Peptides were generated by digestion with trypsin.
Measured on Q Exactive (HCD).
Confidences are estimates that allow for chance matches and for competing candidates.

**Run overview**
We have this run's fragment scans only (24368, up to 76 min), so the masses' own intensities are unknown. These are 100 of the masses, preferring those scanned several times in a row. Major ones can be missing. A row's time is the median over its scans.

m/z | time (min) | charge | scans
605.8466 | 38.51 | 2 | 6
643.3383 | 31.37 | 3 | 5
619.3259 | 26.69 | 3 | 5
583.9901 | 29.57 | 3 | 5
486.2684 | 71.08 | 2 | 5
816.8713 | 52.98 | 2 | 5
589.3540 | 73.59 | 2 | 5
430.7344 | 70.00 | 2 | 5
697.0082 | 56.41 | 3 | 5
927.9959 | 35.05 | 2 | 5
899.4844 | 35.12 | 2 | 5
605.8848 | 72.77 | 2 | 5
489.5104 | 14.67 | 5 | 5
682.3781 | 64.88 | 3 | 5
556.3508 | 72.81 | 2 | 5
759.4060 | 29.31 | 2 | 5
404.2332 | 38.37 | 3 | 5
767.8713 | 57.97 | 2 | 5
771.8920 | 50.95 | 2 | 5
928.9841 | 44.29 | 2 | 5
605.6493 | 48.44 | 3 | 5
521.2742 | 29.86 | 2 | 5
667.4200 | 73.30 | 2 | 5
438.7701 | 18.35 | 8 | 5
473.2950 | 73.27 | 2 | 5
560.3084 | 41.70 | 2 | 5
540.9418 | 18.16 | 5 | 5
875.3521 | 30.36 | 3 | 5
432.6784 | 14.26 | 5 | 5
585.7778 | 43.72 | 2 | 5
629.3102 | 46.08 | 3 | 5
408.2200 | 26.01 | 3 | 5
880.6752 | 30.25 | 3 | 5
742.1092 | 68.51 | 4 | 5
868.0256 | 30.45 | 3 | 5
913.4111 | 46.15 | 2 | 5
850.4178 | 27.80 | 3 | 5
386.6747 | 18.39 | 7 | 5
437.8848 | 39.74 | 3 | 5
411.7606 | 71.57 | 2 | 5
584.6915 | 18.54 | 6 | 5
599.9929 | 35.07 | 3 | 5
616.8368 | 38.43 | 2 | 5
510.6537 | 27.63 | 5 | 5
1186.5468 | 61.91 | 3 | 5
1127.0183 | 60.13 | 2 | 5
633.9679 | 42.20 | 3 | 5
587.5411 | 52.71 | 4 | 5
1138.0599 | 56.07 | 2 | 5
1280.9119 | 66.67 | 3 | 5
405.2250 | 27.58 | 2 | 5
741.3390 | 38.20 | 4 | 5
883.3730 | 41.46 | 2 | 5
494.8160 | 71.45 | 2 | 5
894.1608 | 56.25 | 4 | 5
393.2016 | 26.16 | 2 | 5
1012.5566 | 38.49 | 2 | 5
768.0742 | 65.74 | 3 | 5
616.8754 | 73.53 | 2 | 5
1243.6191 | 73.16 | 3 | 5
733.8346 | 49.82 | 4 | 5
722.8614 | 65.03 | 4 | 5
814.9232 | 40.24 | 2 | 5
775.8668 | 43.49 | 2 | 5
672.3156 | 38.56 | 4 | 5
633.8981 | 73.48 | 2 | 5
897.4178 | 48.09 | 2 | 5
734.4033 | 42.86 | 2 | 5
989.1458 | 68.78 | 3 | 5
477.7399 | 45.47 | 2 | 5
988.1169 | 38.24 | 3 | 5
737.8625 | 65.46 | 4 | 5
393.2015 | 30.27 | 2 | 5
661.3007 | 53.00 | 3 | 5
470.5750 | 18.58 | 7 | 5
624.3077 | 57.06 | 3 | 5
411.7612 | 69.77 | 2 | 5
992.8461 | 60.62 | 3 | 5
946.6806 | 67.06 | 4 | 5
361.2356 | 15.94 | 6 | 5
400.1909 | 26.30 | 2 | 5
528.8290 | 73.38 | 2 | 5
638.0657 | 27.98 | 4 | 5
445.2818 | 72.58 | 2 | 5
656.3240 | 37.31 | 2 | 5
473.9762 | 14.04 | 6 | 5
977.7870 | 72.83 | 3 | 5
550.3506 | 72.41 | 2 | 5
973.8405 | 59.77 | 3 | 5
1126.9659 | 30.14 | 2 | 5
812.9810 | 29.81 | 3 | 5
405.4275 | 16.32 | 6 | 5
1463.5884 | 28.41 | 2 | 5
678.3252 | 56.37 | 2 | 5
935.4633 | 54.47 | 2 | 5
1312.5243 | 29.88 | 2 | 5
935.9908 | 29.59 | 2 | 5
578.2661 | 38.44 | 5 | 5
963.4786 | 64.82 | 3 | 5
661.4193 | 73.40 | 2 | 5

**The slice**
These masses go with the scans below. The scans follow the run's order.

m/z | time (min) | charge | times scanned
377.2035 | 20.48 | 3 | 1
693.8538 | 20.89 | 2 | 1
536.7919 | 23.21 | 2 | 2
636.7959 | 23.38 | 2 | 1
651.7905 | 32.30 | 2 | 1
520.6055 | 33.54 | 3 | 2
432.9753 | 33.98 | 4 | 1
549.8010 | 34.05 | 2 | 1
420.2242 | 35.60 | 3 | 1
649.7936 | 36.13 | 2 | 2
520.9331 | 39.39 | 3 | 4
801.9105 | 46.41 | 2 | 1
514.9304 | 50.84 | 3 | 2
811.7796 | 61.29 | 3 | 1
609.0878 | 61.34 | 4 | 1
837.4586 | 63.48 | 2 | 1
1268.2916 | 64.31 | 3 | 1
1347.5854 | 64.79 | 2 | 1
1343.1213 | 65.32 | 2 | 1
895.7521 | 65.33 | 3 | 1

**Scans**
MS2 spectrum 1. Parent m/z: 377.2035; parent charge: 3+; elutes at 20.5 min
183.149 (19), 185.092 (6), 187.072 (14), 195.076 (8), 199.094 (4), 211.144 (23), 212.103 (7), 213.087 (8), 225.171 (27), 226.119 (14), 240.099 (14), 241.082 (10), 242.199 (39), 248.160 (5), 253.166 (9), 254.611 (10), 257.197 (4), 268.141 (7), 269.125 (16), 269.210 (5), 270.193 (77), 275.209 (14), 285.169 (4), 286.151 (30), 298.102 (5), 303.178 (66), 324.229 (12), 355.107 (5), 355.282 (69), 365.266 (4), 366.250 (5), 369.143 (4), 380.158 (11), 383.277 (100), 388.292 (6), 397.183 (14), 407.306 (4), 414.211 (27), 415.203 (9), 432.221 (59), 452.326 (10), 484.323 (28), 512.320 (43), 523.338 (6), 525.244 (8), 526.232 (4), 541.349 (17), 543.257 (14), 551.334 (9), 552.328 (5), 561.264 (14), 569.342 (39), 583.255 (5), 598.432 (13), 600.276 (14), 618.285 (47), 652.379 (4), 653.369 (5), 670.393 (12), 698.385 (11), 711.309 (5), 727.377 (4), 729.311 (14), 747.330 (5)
Top hit: RLLEGEEQR
Probability correct: 0.99
Alternative assignments: none close
Marked peaks: 303.178 [y2 +QR], 432.221 [y3 +E], 561.264 [y4 +E], 618.285 [y5 +G], 747.330 [y6 +E], 270.193 [b2 +RL], 383.277 [b3 +L], 512.320 [b4 +E], 569.342 [b5 +G], 698.385 [b6 +E], 285.169 [y2-H2O], 286.151 [y2-NH3], 414.211 [y3-H2O], 543.257 [y4-H2O], 600.276 [y5-H2O], 729.311 [y6-H2O], 253.166 [b2-NH3], 365.266 [b3-H2O], 366.250 [b3-NH3], 551.334 [b5-H2O], 242.199 [a2], 355.282 [a3], 484.323 [a4], 541.349 [a5], 670.393 [a6], 187.072 [int EG]

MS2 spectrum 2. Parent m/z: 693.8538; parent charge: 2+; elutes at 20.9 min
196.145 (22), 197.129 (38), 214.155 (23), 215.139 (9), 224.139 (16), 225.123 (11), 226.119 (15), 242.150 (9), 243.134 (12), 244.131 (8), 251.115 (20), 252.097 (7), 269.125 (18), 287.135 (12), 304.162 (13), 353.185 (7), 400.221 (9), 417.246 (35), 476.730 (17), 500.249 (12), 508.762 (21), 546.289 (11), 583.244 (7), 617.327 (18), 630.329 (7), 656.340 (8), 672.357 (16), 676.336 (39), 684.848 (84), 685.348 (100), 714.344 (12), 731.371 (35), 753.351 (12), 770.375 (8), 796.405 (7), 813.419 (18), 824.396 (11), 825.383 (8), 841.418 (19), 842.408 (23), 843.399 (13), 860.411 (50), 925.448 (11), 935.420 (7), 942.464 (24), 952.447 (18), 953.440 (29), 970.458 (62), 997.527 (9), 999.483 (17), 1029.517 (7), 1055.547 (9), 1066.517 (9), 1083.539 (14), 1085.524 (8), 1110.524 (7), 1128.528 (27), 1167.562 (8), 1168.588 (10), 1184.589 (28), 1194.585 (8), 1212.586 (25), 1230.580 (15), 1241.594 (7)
Top hit: QLERENAELER
Probability correct: 0.99
Alternative assignments: none close
Marked peaks: 304.162 [y2 +ER], 417.246 [y3 +L], 546.289 [y4 +E], 617.327 [y5 +A], 731.371 [y6 +N], 860.411 [y7 +E], 508.762 [y8++ +R], 242.150 [b2 +QL], 656.340 [b5 +ERE], 770.375 [b6 +N], 841.418 [b7 +A], 970.458 [b8 +E], 1083.539 [b9 +L], 1212.586 [b10 +E], 287.135 [y2-NH3], 400.221 [y3-NH3], 714.344 [y6-NH3], 842.408 [y7-H2O], 999.483 [y8-NH3], 500.249 [y8-NH3++], 1128.528 [y9-NH3], 224.139 [b2-H2O], 225.123 [b2-NH3], 353.185 [b3-H2O], 753.351 [b6-NH3], 824.396 [b7-NH3], 952.447 [b8-H2O], 953.440 [b8-NH3], 476.730 [b8-H2O++], 1066.517 [b9-NH3], 1194.585 [b10-H2O], 214.155 [a2], 813.419 [a7], 942.464 [a8], 1055.547 [a9], 1184.589 [a10], 684.848 [parent-H2O++], 685.348 [parent-NH3++], 215.139 [int LE-CO], 243.134 [int LE]

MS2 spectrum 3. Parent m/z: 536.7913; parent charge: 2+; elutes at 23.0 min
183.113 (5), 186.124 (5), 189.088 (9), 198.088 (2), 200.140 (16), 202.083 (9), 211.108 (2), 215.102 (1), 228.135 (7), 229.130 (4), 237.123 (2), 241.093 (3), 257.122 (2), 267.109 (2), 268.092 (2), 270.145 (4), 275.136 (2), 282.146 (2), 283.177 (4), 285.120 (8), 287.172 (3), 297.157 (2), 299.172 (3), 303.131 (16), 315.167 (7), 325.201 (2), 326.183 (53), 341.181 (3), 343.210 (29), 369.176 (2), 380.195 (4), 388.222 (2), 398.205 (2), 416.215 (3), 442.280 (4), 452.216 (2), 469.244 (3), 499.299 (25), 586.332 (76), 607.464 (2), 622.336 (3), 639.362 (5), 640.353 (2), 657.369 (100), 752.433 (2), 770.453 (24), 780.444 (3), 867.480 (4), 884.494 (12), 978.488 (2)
Top hit: TSNLASGVPAR
Probability correct: 0.99
Alternative assignments: none close
Marked peaks: 343.210 [y3 +PAR], 442.280 [y4 +V], 499.299 [y5 +G], 586.332 [y6 +S], 657.369 [y7 +A], 770.453 [y8 +L], 884.494 [y9 +N], 189.088 [b2 +TS], 303.131 [b3 +N], 416.215 [b4 +L], 229.130 [y2-NH3], 325.201 [y3-H2O], 326.183 [y3-NH3], 639.362 [y7-H2O], 285.120 [b3-H2O], 398.205 [b4-H2O], 469.244 [b5-H2O], 275.136 [a3], 388.222 [a4], 200.140 [int NL-CO], 202.083 [int SN], 228.135 [int NL], 297.157 [int SNL-H2O], 299.172 [int NLA], 315.167 [int SNL], 341.181 [int SGVP]

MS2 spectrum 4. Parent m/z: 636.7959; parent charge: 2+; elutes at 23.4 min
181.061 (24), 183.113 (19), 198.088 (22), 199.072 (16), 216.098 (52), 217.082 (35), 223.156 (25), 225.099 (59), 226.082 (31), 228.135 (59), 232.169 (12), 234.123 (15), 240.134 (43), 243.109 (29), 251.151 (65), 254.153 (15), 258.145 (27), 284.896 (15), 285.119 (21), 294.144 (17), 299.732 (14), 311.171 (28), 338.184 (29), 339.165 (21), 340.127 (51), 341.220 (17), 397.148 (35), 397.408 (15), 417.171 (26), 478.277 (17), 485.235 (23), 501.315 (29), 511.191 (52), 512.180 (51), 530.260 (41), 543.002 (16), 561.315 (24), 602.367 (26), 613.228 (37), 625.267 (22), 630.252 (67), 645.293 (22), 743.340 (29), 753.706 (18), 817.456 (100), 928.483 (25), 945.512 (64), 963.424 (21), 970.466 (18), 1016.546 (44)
Top hit: no confident match

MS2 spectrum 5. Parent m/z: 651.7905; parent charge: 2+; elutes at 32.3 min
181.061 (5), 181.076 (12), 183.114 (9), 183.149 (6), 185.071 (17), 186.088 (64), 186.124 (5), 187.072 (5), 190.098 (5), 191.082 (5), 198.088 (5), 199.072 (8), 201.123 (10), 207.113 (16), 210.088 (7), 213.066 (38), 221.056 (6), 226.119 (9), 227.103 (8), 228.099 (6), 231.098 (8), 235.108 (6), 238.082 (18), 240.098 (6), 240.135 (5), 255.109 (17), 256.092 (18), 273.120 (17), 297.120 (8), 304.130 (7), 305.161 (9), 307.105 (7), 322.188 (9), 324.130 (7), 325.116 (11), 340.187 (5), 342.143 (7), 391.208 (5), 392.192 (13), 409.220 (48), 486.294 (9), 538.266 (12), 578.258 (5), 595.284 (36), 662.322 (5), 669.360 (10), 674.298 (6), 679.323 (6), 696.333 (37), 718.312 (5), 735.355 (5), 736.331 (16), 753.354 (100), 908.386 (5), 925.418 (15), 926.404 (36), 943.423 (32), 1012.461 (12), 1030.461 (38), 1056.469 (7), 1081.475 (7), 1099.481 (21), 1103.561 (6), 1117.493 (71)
Top hit: GQSSW(+3.99)GTGESFR
Probability correct: 0.90
Alternative assignments: none close
Marked peaks: 322.188 [y2 +FR], 409.220 [y3 +S], 538.266 [y4 +E], 595.284 [y5 +G], 696.333 [y6 +T], 753.354 [y7 +G], 943.423 [y8 +W(+3.99)], 1030.461 [y9 +S], 1117.493 [y10 +S], 186.088 [b2 +GQ], 273.120 [b3 +S], 305.161 [y2-NH3], 391.208 [y3-H2O], 392.192 [y3-NH3], 578.258 [y5-NH3], 736.331 [y7-NH3], 925.418 [y8-H2O], 926.404 [y8-NH3], 1099.481 [y10-H2O], 255.109 [b3-H2O], 256.092 [b3-NH3], 342.143 [b4-H2O], 187.072 [int GE], 207.113 [int SF-CO], 235.108 [int SF]

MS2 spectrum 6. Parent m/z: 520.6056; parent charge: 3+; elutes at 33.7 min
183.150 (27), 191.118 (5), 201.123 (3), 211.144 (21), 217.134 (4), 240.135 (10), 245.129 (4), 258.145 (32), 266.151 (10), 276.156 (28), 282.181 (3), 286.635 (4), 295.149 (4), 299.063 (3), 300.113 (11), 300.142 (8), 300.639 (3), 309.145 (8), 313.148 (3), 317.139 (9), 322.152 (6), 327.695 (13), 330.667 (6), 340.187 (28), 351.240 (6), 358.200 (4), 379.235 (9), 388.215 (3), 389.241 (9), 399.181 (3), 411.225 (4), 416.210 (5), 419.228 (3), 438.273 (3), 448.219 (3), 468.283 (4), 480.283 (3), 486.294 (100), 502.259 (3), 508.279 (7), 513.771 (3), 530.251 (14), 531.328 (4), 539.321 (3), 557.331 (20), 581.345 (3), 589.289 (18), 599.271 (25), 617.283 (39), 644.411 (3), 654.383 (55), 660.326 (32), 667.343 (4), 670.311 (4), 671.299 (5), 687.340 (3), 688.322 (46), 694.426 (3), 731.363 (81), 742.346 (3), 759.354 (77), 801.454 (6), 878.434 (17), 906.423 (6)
Top hit: C(+57.02)RVNSAAFPAPIEK
Probability correct: 0.99
Alternative assignments: none close
Marked peaks: 276.156 [y2 +EK], 389.241 [y3 +I], 486.294 [y4 +P], 557.331 [y5 +A], 654.383 [y6 +P], 327.695 [y6++], 801.454 [y7 +F], 317.139 [b2 +C(+57.02)R], 416.210 [b3 +V], 530.251 [b4 +N], 617.283 [b5 +S], 309.145 [b5++], 688.322 [b6 +A], 759.354 [b7 +A], 906.423 [b8 +F], 258.145 [y2-H2O], 468.283 [y4-H2O], 539.321 [y5-H2O], 300.113 [b2-NH3], 399.181 [b3-NH3], 599.271 [b5-H2O], 300.142 [b5-H2O++], 670.311 [b6-H2O], 671.299 [b6-NH3], 388.215 [a3], 502.259 [a4], 589.289 [a5], 660.326 [a6], 731.363 [a7], 878.434 [a8], 183.150 [int PI-CO], 211.144 [int PI], 217.134 [int FP-CO], 245.129 [int FP], 266.151 [int PAP], 282.181 [int API], 340.187 [int PIE], 379.235 [int PAPI], 411.225 [int APIE], 508.279 [int PAPIE]

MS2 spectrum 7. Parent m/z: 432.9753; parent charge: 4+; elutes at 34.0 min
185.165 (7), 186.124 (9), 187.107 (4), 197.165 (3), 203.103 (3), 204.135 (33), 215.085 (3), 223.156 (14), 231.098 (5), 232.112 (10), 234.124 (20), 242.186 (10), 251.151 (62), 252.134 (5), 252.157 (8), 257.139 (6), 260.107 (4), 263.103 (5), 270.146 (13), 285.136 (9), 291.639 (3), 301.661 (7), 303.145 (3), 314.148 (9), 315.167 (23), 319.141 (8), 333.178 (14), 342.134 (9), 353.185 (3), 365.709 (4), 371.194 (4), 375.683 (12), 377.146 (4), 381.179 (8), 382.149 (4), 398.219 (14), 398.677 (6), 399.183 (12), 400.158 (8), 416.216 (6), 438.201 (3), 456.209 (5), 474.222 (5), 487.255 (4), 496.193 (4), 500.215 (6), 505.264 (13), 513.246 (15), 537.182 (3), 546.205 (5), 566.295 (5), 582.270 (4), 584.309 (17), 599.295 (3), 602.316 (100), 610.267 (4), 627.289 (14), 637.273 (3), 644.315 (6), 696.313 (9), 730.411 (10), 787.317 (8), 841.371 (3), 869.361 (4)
Top hit: LHFDNC(+57.02)VLKPATEGK
Probability correct: 0.99
Alternative assignments: none close
Marked peaks: 204.135 [y2 +GK], 333.178 [y3 +E], 505.264 [y5 +AT], 602.316 [y6 +P], 301.661 [y6++], 730.411 [y7 +K], 365.709 [y7++], 251.151 [b2 +LH], 398.219 [b3 +F], 513.246 [b4 +D], 627.289 [b5 +N], 314.148 [b5++], 787.317 [b6 +C(+57.02)], 186.124 [y2-H2O], 187.107 [y2-NH3], 315.167 [y3-H2O], 416.216 [y4-H2O], 487.255 [y5-H2O], 584.309 [y6-H2O], 610.267 [b5-NH3], 869.361 [b7-NH3], 223.156 [a2], 599.295 [a5], 203.103 [int TE-CO], 231.098 [int TE], 232.112 [int C(+57.02)V-CO], 242.186 [int LK], 252.134 [int PAT-H2O], 257.139 [int HF-CO], 260.107 [int C(+57.02)V], 263.103 [int FD], 270.146 [int PAT], 285.136 [int HF], 377.146 [int FDN], 456.209 [int PATEG]

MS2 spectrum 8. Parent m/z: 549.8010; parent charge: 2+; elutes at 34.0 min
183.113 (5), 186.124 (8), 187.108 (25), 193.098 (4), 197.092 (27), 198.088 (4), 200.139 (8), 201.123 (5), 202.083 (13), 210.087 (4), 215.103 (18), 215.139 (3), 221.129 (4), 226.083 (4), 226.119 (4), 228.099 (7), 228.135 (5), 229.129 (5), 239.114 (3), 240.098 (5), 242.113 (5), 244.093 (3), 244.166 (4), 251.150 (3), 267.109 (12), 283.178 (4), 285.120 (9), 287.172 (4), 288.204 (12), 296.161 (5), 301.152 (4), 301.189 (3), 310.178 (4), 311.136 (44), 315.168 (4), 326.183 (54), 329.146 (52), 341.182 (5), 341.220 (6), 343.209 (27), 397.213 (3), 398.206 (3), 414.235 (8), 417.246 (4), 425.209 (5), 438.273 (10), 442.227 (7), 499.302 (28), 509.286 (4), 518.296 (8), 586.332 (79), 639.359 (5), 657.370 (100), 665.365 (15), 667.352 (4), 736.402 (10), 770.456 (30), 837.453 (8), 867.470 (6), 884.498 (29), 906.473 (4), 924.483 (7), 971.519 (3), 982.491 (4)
Relative to scan 3, this peptide measures about 26.02 Da heavier. The peaks in common include scan 3's y3, y5, y6, y7, y8 and y9. Shifted by that mass: that scan's b2 to 215.103, b3 to 329.146, b4 to 442.227.
Top hit: (+26.02)-TSNLASGVPAR
Probability correct: 0.90
Alternative assignments: none close
Marked peaks: 343.209 [y3 +PAR], 499.302 [y5 +GV], 586.332 [y6 +S], 657.370 [y7 +A], 770.456 [y8 +L], 884.498 [y9 +N], 971.519 [y10 +S], 215.103 [b2 +(+26.02)-TS], 329.146 [b3 +N], 442.227 [b4 +L], 924.483 [b10], 229.129 [y2-NH3], 326.183 [y3-NH3], 639.359 [y7-H2O], 867.470 [y9-NH3], 197.092 [b2-H2O], 311.136 [b3-H2O], 425.209 [b4-NH3], 906.473 [b10-H2O], 187.108 [a2], 301.152 [a3], 414.235 [a4], 200.139 [int NL-CO], 202.083 [int SN], 228.135 [int NL], 315.168 [int SNL], 341.182 [int SGVP]

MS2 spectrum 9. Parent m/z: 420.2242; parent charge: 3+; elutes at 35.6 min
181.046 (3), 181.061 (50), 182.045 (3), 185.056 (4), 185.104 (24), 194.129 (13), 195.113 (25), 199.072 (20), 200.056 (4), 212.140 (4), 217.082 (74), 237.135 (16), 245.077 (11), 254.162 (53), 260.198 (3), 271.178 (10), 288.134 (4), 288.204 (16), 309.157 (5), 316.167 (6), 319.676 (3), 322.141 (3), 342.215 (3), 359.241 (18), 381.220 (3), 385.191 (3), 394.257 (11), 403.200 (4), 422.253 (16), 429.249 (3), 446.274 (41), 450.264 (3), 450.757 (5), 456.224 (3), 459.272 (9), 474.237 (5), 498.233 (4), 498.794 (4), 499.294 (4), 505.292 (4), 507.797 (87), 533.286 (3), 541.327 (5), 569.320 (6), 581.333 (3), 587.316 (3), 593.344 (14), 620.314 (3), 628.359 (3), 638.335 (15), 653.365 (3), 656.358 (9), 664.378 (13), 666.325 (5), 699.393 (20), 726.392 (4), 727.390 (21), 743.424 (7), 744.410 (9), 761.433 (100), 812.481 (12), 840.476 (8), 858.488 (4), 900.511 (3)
Top hit: DQ(+0.98)PRPAFSAIR
Probability correct: 0.98
Alternative assignments: none close
Marked peaks: 288.204 [y2 +IR], 359.241 [y3 +A], 446.274 [y4 +S], 593.344 [y5 +F], 664.378 [y6 +A], 761.433 [y7 +P], 381.220 [y7++], 459.272 [y8++ +R], 507.797 [y9++ +P], 245.077 [b2 +DQ(+0.98)], 498.233 [b4 +PR], 666.325 [b6 +PA], 271.178 [y2-NH3], 342.215 [y3-NH3], 429.249 [y4-NH3], 743.424 [y7-H2O], 744.410 [y7-NH3], 900.511 [y8-NH3], 450.264 [y8-H2O++], 450.757 [y8-NH3++], 498.794 [y9-H2O++], 217.082 [a2], 254.162 [int PR], 316.167 [int PAF], 403.200 [int PAFS], 422.253 [int PRPA], 474.237 [int PAFSA], 569.320 [int PRPAF], 587.316 [int PAFSAI], 656.358 [int PRPAFS], 499.294 [y9-H2O++ isotope]

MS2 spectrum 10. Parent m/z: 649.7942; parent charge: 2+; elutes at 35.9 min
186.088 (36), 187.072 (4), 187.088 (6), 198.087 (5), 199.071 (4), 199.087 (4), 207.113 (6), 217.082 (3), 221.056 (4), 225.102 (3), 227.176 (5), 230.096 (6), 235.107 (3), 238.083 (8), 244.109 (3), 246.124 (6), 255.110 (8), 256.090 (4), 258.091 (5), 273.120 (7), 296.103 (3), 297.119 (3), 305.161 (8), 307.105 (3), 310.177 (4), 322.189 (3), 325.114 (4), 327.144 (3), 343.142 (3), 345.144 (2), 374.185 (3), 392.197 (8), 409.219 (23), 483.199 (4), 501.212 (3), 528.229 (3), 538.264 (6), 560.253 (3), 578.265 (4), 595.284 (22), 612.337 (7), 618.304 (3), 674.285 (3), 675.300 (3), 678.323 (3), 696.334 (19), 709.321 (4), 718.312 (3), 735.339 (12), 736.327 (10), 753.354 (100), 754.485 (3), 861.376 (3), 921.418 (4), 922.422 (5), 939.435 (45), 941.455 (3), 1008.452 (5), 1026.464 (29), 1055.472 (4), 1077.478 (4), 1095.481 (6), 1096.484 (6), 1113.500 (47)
Relative to scan 5, this peptide measures about 3.99 Da lighter. Recurring here: scan 5's b2, b3, y2, y3, y4, y5, y6 and y7. Moved by the same mass: that scan's y8 to 939.435, y9 to 1026.464, y10 to 1113.500.
Top hit: GQSSWGTGESFR
Probability correct: 0.99
Alternative assignments: none close
Marked peaks: 322.189 [y2 +FR], 409.219 [y3 +S], 538.264 [y4 +E], 595.284 [y5 +G], 696.334 [y6 +T], 753.354 [y7 +G], 939.435 [y8 +W], 1026.464 [y9 +S], 1113.500 [y10 +S], 186.088 [b2 +GQ], 273.120 [b3 +S], 305.161 [y2-NH3], 392.197 [y3-NH3], 678.323 [y6-H2O], 735.339 [y7-H2O], 736.327 [y7-NH3], 921.418 [y8-H2O], 1008.452 [y9-H2O], 1095.481 [y10-H2O], 255.110 [b3-H2O], 256.090 [b3-NH3], 187.072 [int GE], 199.071 [int ES-H2O], 207.113 [int SF-CO], 217.082 [int ES], 235.107 [int SF], 244.109 [int WG], 345.144 [int GTGE], 1096.484 [y10-H2O isotope]

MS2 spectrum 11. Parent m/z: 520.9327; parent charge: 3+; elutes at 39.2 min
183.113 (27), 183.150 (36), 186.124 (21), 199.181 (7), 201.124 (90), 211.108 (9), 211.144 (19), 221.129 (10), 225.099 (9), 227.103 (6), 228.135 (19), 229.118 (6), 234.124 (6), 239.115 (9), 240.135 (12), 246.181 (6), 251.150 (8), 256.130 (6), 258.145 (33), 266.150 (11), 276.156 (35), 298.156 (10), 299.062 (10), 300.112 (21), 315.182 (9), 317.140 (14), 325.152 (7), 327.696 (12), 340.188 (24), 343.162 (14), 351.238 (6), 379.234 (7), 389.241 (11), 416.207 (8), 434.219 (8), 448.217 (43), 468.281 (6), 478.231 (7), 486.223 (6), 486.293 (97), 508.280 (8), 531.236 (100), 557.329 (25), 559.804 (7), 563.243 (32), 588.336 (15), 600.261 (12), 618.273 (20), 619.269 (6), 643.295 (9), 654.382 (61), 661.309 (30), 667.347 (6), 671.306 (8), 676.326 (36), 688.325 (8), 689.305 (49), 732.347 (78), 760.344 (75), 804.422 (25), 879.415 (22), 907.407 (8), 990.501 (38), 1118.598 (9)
Relative to scan 6, the neutral mass is about 0.98 Da heavier. The peaks in common include scan 6's b2, b3, y2, y3, y4, y5, y6 and y6++. Shifted by that mass: scan 6's b4 to 531.236, b5 to 618.273, b6 to 689.305, b7 to 760.344, b8 to 907.407.
Top hit: C(+57.02)RVN(+0.98)SAAFPAPIEK
Probability correct: 0.99
Alternative assignments: none close
Marked peaks: 276.156 [y2 +EK], 389.241 [y3 +I], 486.293 [y4 +P], 557.329 [y5 +A], 654.382 [y6 +P], 327.696 [y6++], 317.140 [b2 +C(+57.02)R], 416.207 [b3 +V], 531.236 [b4 +N(+0.98)], 618.273 [b5 +S], 689.305 [b6 +A], 760.344 [b7 +A], 907.407 [b8 +F], 258.145 [y2-H2O], 468.281 [y4-H2O], 300.112 [b2-NH3], 600.261 [b5-H2O], 661.309 [a6], 732.347 [a7], 879.415 [a8], 183.150 [int PI-CO], 211.144 [int PI], 266.150 [int PAP], 340.188 [int PIE], 379.234 [int PAPI], 508.280 [int PAPIE]

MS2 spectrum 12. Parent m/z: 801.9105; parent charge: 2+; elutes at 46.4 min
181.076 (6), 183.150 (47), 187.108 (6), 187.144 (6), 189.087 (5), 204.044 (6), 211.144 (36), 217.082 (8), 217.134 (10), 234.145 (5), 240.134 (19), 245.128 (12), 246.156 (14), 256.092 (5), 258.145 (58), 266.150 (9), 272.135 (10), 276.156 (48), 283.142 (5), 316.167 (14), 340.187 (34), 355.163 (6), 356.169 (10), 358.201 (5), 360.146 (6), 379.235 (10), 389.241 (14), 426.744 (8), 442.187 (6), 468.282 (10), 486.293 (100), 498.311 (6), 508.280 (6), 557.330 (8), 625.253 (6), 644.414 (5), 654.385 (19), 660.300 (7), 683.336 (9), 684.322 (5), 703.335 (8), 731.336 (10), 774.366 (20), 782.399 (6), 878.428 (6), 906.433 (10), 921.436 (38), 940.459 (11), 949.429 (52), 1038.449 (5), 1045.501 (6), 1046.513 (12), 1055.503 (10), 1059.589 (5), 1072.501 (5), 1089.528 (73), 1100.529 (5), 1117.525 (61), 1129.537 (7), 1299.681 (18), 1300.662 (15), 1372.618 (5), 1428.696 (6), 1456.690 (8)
Relative to scan 6, this peptide measures about 43.01 Da heavier. The peaks in common include that scan's y2, y3, y4, y5 and y6. Shifted by that mass: that scan's b2 to 360.146, b6 to 731.336, b8 to 949.429.
Top hit: (+43.01)-C(+57.02)RVNSAAFPAPIEK
Probability correct: 0.90
Alternative assignments: none close
Marked peaks: 276.156 [y2 +EK], 389.241 [y3 +I], 486.293 [y4 +P], 557.330 [y5 +A], 654.385 [y6 +P], 204.044 [b1 +(+43.01)-C(+57.02)], 360.146 [b2 +R], 731.336 [b6], 949.429 [b8 +AF], 1117.525 [b10 +PA], 1456.690 [b13 +PIE], 258.145 [y2-H2O], 468.282 [y4-H2O], 442.187 [b3-NH3], 703.335 [a6], 921.436 [a8], 1089.528 [a10], 183.150 [int PI-CO], 211.144 [int PI], 217.134 [int FP-CO], 245.128 [int FP], 266.150 [int PAP], 316.167 [int AFP], 340.187 [int PIE], 379.235 [int PAPI], 508.280 [int PAPIE]

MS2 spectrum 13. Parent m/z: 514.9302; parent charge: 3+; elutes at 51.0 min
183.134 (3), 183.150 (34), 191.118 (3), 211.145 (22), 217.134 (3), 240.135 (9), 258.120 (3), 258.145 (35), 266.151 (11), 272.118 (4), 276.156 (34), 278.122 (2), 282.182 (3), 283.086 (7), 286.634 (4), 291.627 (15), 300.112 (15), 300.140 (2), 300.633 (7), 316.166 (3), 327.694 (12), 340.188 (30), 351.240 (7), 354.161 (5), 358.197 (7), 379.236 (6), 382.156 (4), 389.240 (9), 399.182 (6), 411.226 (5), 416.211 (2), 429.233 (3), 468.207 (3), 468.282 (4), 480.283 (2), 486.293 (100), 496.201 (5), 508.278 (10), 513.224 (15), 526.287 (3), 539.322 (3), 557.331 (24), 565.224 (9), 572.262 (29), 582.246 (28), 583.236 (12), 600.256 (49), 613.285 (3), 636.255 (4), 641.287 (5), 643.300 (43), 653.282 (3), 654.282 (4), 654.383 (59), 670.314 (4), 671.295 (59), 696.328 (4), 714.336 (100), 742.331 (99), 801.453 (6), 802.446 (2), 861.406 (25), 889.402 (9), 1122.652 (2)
Relative to scan 6, the neutral mass is about 17.03 Da lighter. Recurring here: scan 6's y2, y3, y4, y5, y6, y6++ and y7. Moved by the same mass, divided by the ion's charge: that scan's b2 to 300.112, b3 to 399.182, b4 to 513.224, b5 to 600.256, b5++ to 300.633.
Top hit: C(+39.99)RVNSAAFPAPIEK
Probability correct: 0.75
Alternative assignments: something unlisted (confidence 0.25)
Marked peaks: 276.156 [y2 +EK], 389.240 [y3 +I], 486.293 [y4 +P], 557.331 [y5 +A], 654.383 [y6 +P], 327.694 [y6++], 801.453 [y7 +F], 300.112 [b2 +C(+39.99)R], 399.182 [b3 +V], 513.224 [b4 +N], 600.256 [b5 +S], 300.633 [b5++], 671.295 [b6 +A], 742.331 [b7 +A], 889.402 [b8 +F], 258.145 [y2-H2O], 468.282 [y4-H2O], 539.322 [y5-H2O], 283.086 [b2-NH3], 382.156 [b3-NH3], 496.201 [b4-NH3], 582.246 [b5-H2O], 583.236 [b5-NH3], 291.627 [b5-H2O++], 653.282 [b6-H2O], 272.118 [a2], 572.262 [a5], 643.300 [a6], 714.336 [a7], 861.406 [a8], 183.150 [int PI-CO], 211.145 [int PI], 266.151 [int PAP], 282.182 [int API], 316.166 [int AFP], 340.188 [int PIE], 379.236 [int PAPI], 411.226 [int APIE], 508.278 [int PAPIE]

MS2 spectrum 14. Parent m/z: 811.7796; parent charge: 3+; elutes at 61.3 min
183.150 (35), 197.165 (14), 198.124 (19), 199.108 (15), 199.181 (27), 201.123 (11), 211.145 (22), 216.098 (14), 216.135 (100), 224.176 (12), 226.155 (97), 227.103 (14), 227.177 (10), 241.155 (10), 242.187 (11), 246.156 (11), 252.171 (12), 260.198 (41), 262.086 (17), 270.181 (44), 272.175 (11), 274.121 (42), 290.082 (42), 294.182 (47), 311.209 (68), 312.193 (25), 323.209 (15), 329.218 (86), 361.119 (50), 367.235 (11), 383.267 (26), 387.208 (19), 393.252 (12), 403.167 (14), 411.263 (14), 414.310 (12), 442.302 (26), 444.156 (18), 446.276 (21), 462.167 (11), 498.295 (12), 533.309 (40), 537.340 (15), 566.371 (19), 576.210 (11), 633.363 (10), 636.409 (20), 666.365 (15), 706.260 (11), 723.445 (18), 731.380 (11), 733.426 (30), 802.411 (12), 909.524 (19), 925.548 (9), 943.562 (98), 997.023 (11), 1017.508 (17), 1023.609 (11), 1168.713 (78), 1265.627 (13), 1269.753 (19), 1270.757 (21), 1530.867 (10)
Top hit: SKLIC(+57.02)EATNFTPKPITVSWLK
Probability correct: 0.99
Alternative assignments: none close
Marked peaks: 260.198 [y2 +LK], 446.276 [y3 +W], 533.309 [y4 +S], 733.426 [y6 +TV], 943.562 [y8 +PI], 1168.713 [y10 +PK], 1269.753 [y11 +T], 1530.867 [y13 +NF], 216.135 [b2 +SK], 329.218 [b3 +L], 442.302 [b4 +I], 731.380 [b6 +C(+57.02)E], 802.411 [b7 +A], 1017.508 [b9 +TN], 1265.627 [b11 +FT], 242.187 [y2-H2O], 925.548 [y8-H2O], 198.124 [b2-H2O], 199.108 [b2-NH3], 311.209 [b3-H2O], 312.193 [b3-NH3], 414.310 [a4], 183.150 [int PI-CO], 199.181 [int LI-CO], 201.123 [int TV], 211.145 [int PI], 216.098 [int TN], 226.155 [int PK], 227.177 [int LI], 262.086 [int C(+57.02)E-CO], 274.121 [int IC(+57.02)], 290.082 [int C(+57.02)E], 323.209 [int PKP], 361.119 [int C(+57.02)EA], 387.208 [int LIC(+57.02)], 403.167 [int IC(+57.02)E], 411.263 [int PITV], 462.167 [int C(+57.02)EAT], 498.295 [int PITVS], 537.340 [int PKPIT], 636.409 [int PKPITV], 1270.757 [y11 isotope]

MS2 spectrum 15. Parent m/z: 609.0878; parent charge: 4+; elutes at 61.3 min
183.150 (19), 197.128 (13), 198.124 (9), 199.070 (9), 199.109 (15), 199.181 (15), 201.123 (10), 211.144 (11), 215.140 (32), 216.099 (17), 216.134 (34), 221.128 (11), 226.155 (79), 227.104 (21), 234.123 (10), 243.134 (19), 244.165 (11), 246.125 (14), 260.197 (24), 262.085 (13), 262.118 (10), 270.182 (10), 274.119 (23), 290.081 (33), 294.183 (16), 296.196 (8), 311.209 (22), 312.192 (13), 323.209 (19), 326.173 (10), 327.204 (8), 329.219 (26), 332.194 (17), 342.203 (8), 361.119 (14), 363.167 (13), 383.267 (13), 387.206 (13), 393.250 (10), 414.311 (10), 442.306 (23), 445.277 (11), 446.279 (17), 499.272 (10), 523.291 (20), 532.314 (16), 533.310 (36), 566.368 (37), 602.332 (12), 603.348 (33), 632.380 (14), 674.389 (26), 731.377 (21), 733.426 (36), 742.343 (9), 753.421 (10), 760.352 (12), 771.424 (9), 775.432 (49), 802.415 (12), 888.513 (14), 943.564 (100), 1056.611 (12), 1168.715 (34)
The same neutral mass as scan 14, in a different charge state and at about the same time. The peaks in common include that scan's b6, b7, y2, y3, y4, y6, y8 and y10.
Top hit: SKLIC(+57.02)EATNFTPKPITVSWLK
Probability correct: 0.99
Alternative assignments: none close
Marked peaks: 260.197 [y2 +LK], 446.279 [y3 +W], 533.310 [y4 +S], 632.380 [y5 +V], 733.426 [y6 +T], 943.564 [y8 +PI], 1168.715 [y10 +PK], 216.134 [b2 +SK], 329.219 [b3 +L], 442.306 [b4 +I], 602.332 [b5 +C(+57.02)], 731.377 [b6 +E], 802.415 [b7 +A], 198.124 [b2-H2O], 199.109 [b2-NH3], 311.209 [b3-H2O], 312.192 [b3-NH3], 414.311 [a4], 323.209 [int PKP], 327.204 [int TPK], 361.119 [int C(+57.02)EA], 363.167 [int TNF], 387.206 [int LIC(+57.02)]
Likely also present: EIVLTQSPAITAASLGQK/3 at m/z 609.68, with 243.134 [b2], 332.194 [y3], 342.203 [b3], 445.277 [y4], 532.314 [y5], 603.348 [y6], 674.389 [y7], 771.424 [b7], 775.432 [y8], 888.513 [y9], 1056.611 [y11]

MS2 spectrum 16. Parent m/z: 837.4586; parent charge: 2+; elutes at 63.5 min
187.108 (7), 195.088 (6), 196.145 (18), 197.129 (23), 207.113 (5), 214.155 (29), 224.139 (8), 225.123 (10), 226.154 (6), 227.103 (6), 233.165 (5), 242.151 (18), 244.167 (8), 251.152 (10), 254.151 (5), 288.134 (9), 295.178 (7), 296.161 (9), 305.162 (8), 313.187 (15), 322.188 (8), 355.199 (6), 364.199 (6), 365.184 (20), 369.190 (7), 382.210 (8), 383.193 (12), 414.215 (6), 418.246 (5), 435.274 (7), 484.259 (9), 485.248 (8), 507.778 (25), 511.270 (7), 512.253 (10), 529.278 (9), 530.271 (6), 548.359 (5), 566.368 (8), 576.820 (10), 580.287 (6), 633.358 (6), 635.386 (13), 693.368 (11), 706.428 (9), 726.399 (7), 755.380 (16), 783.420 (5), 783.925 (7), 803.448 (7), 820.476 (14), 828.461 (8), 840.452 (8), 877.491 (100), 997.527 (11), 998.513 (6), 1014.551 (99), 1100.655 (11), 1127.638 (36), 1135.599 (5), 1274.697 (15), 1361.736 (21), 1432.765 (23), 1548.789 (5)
Top hit: QLASFLHGNASLLFR
Probability correct: 0.99
Alternative assignments: none close
Marked peaks: 322.188 [y2 +FR], 435.274 [y3 +L], 548.359 [y4 +L], 635.386 [y5 +S], 706.428 [y6 +A], 820.476 [y7 +N], 877.491 [y8 +G], 1014.551 [y9 +H], 507.778 [y9++], 1127.638 [y10 +L], 1274.697 [y11 +F], 1361.736 [y12 +S], 1432.765 [y13 +A], 242.151 [b2 +QL], 313.187 [b3 +A], 305.162 [y2-NH3], 418.246 [y3-NH3], 803.448 [y7-NH3], 997.527 [y9-NH3], 224.139 [b2-H2O], 225.123 [b2-NH3], 295.178 [b3-H2O], 296.161 [b3-NH3], 382.210 [b4-H2O], 383.193 [b4-NH3], 529.278 [b5-H2O], 530.271 [b5-NH3], 511.270 [b10-H2O++], 214.155 [a2], 828.461 [parent-H2O++], 195.088 [int HG], 251.152 [int LH]

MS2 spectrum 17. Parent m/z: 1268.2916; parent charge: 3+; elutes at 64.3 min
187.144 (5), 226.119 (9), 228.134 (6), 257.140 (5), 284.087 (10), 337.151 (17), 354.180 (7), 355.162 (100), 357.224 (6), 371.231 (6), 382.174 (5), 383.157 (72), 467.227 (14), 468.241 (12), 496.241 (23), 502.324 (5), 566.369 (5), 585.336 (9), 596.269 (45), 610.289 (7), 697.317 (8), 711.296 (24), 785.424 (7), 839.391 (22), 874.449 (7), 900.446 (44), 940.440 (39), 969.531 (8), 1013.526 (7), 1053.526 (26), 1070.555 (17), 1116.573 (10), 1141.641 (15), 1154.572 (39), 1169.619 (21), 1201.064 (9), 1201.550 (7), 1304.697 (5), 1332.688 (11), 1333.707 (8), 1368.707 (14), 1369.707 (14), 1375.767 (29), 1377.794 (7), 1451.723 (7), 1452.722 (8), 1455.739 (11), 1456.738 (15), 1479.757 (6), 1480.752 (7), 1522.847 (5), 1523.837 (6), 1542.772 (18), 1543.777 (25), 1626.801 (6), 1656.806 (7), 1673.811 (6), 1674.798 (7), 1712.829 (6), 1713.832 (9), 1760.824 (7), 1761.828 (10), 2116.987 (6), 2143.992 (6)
Top hit: ISRVEAEDLGVYYC(+57.02)W(+15.99)QGTHFPQTFGGGTKLEIK
Probability correct: 0.35
Alternative assignments: something unlisted (confidence 0.65)
Marked peaks: 502.324 [y4], 1375.767 [y13], 1522.847 [y14 +F], 1154.572 [y20++], 357.224 [b3 +ISR], 585.336 [b5 +VE], 785.424 [b7 +AE], 900.446 [b8 +D], 1013.526 [b9 +L], 1070.555 [b10 +G], 1169.619 [b11 +V], 1332.688 [b12 +Y], 2143.992 [b18], 371.231 [y3-H2O], 1053.526 [b10-NH3], 1304.697 [a12]

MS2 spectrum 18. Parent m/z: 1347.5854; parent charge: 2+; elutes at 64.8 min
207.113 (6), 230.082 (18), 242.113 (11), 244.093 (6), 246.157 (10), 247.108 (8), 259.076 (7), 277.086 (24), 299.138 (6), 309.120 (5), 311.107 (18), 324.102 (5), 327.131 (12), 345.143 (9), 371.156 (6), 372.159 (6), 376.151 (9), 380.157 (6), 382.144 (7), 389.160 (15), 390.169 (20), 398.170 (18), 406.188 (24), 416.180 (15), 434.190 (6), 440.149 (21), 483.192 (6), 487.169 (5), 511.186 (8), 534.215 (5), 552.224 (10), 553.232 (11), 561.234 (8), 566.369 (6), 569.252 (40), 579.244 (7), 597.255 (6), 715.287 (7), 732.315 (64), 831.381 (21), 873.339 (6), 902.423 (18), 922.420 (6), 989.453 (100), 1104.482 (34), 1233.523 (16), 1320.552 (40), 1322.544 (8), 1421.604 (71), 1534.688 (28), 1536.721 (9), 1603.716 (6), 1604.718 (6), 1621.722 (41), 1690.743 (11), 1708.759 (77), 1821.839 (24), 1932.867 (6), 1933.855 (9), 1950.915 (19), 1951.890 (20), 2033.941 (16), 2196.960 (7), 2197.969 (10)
Top hit: SSSTAYM(+15.99)ELSSLTSEDSAVYYC(+57.02)AR
Probability correct: 0.99
Alternative assignments: none close
Marked peaks: 246.157 [y2 +AR], 406.188 [y3 +C(+57.02)], 569.252 [y4 +Y], 732.315 [y5 +Y], 831.381 [y6 +V], 902.423 [y7 +A], 989.453 [y8 +S], 1104.482 [y9 +D], 1233.523 [y10 +E], 1320.552 [y11 +S], 1421.604 [y12 +T], 1534.688 [y13 +L], 1621.722 [y14 +S], 1708.759 [y15 +S], 1821.839 [y16 +L], 434.190 [b5], 597.255 [b6 +Y], 873.339 [b8 +M(+15.99)E], 389.160 [y3-NH3], 552.224 [y4-NH3], 715.287 [y5-NH3], 1603.716 [y14-H2O], 1690.743 [y15-H2O], 1932.867 [y17-H2O], 1933.855 [y17-NH3], 244.093 [b3-H2O], 345.143 [b4-H2O], 416.180 [b5-H2O], 579.244 [b6-H2O], 922.420 [b9-CH4SO], 259.076 [int M(+15.99)E-H2O], 277.086 [int M(+15.99)E], 311.107 [int YM(+15.99)], 324.102 [int YC(+57.02)], 372.159 [int M(+15.99)EL-H2O], 382.144 [int AYM(+15.99)], 390.169 [int M(+15.99)EL], 440.149 [int YM(+15.99)E], 483.192 [int TAYM(+15.99)], 487.169 [int YYC(+57.02)], 511.186 [int AYM(+15.99)E], 553.232 [int YM(+15.99)EL], 1604.718 [y14-H2O isotope]

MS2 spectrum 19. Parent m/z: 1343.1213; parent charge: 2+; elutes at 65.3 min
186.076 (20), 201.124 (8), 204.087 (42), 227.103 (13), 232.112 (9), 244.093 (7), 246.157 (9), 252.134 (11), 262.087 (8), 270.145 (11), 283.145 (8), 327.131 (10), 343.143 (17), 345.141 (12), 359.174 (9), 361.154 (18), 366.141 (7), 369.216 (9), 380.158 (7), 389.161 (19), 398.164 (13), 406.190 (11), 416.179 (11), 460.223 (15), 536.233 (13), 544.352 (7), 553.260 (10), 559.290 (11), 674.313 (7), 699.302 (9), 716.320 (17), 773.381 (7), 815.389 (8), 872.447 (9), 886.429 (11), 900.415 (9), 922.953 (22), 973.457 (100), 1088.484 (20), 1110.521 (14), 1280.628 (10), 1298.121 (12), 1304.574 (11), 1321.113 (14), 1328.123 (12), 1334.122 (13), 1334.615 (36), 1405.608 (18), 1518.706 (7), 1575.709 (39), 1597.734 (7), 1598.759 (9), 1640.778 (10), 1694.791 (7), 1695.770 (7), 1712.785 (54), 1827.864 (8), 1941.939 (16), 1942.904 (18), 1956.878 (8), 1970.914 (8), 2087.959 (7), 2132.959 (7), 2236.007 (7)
Top hit: SSST(-18.01)VYM(+15.99)ELSRLTSGDSAVYFC(+57.02)AR
Probability correct: 0.15
Alternative assignments: S(-18.01)SSTVYM(+15.99)ELSRLTSGDSAVYFC(+57.02)AR (confidence 0.05); SS(-18.01)STVYM(+15.99)ELSRLTSGDSAVYFC(+57.02)AR (confidence 0.05); SSS(-18.01)TVYM(+15.99)ELSRLTSGDSAVYFC(+57.02)AR (confidence 0.05); something unlisted (confidence 0.70)
Marked peaks for the first candidate: 246.157 [y2 +AR], 406.190 [y3 +C(+57.02)], 553.260 [y4 +F], 716.320 [y5 +Y], 815.389 [y6 +V], 886.429 [y7 +A], 973.457 [y8 +S], 1088.484 [y9 +D], 345.141 [b4], 1712.785 [b16], 900.415 [b17++ +S], 389.161 [y3-NH3], 536.233 [y4-NH3], 244.093 [b3-H2O], 327.131 [b4-H2O], 1695.770 [b16-NH3], 1334.122 [parent-H2O++], 1334.615 [parent-NH3++], 201.124 [int LS], 252.134 [int ST(-18.01)V-H2O], 270.145 [int ST(-18.01)V]

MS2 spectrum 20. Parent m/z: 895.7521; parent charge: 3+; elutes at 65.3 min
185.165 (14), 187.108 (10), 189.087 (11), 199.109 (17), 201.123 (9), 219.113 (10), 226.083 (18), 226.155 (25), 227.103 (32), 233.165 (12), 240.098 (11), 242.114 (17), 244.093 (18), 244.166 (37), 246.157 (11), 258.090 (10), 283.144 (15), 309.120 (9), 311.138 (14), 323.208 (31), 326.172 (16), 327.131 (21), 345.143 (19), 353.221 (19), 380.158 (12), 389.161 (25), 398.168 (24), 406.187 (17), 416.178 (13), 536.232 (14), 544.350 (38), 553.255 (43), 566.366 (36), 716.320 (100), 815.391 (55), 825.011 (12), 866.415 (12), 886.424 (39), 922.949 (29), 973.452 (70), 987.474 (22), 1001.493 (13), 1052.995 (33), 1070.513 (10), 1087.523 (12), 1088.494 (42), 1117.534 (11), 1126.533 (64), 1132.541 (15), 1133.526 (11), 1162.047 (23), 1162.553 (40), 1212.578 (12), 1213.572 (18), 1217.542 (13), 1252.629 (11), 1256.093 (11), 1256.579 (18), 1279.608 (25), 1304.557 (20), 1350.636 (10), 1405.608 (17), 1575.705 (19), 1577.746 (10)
Top hit: none found

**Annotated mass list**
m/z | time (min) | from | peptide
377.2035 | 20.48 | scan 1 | RLLEGEEQR
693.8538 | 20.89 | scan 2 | QLERENAELER
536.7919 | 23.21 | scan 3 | TSNLASGVPAR
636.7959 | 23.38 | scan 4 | unlabelled
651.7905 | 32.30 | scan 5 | GQSSW(+3.99)GTGESFR
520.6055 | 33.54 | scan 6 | C(+57.02)RVNSAAFPAPIEK
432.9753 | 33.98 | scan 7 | LHFDNC(+57.02)VLKPATEGK
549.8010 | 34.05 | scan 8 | (+26.02)-TSNLASGVPAR
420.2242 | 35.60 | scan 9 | DQ(+0.98)PRPAFSAIR
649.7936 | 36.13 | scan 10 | GQSSWGTGESFR
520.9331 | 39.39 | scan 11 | C(+57.02)RVN(+0.98)SAAFPAPIEK
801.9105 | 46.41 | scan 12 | (+43.01)-C(+57.02)RVNSAAFPAPIEK
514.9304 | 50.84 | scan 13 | C(+39.99)RVNSAAFPAPIEK (uncertain)
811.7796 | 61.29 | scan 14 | SKLIC(+57.02)EATNFTPKPITVSWLK
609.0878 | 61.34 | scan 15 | SKLIC(+57.02)EATNFTPKPITVSWLK
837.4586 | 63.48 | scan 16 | QLASFLHGNASLLFR
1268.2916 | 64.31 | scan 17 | ISRVEAEDLGVYYC(+57.02)W(+15.99)QGTHFPQTFGGGTKLEIK (only a guess)
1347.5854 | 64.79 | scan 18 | SSSTAYM(+15.99)ELSSLTSEDSAVYYC(+57.02)AR
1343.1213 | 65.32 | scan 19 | SSST(-18.01)VYM(+15.99)ELSRLTSGDSAVYFC(+57.02)AR (only a guess)
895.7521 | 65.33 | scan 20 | unlabelled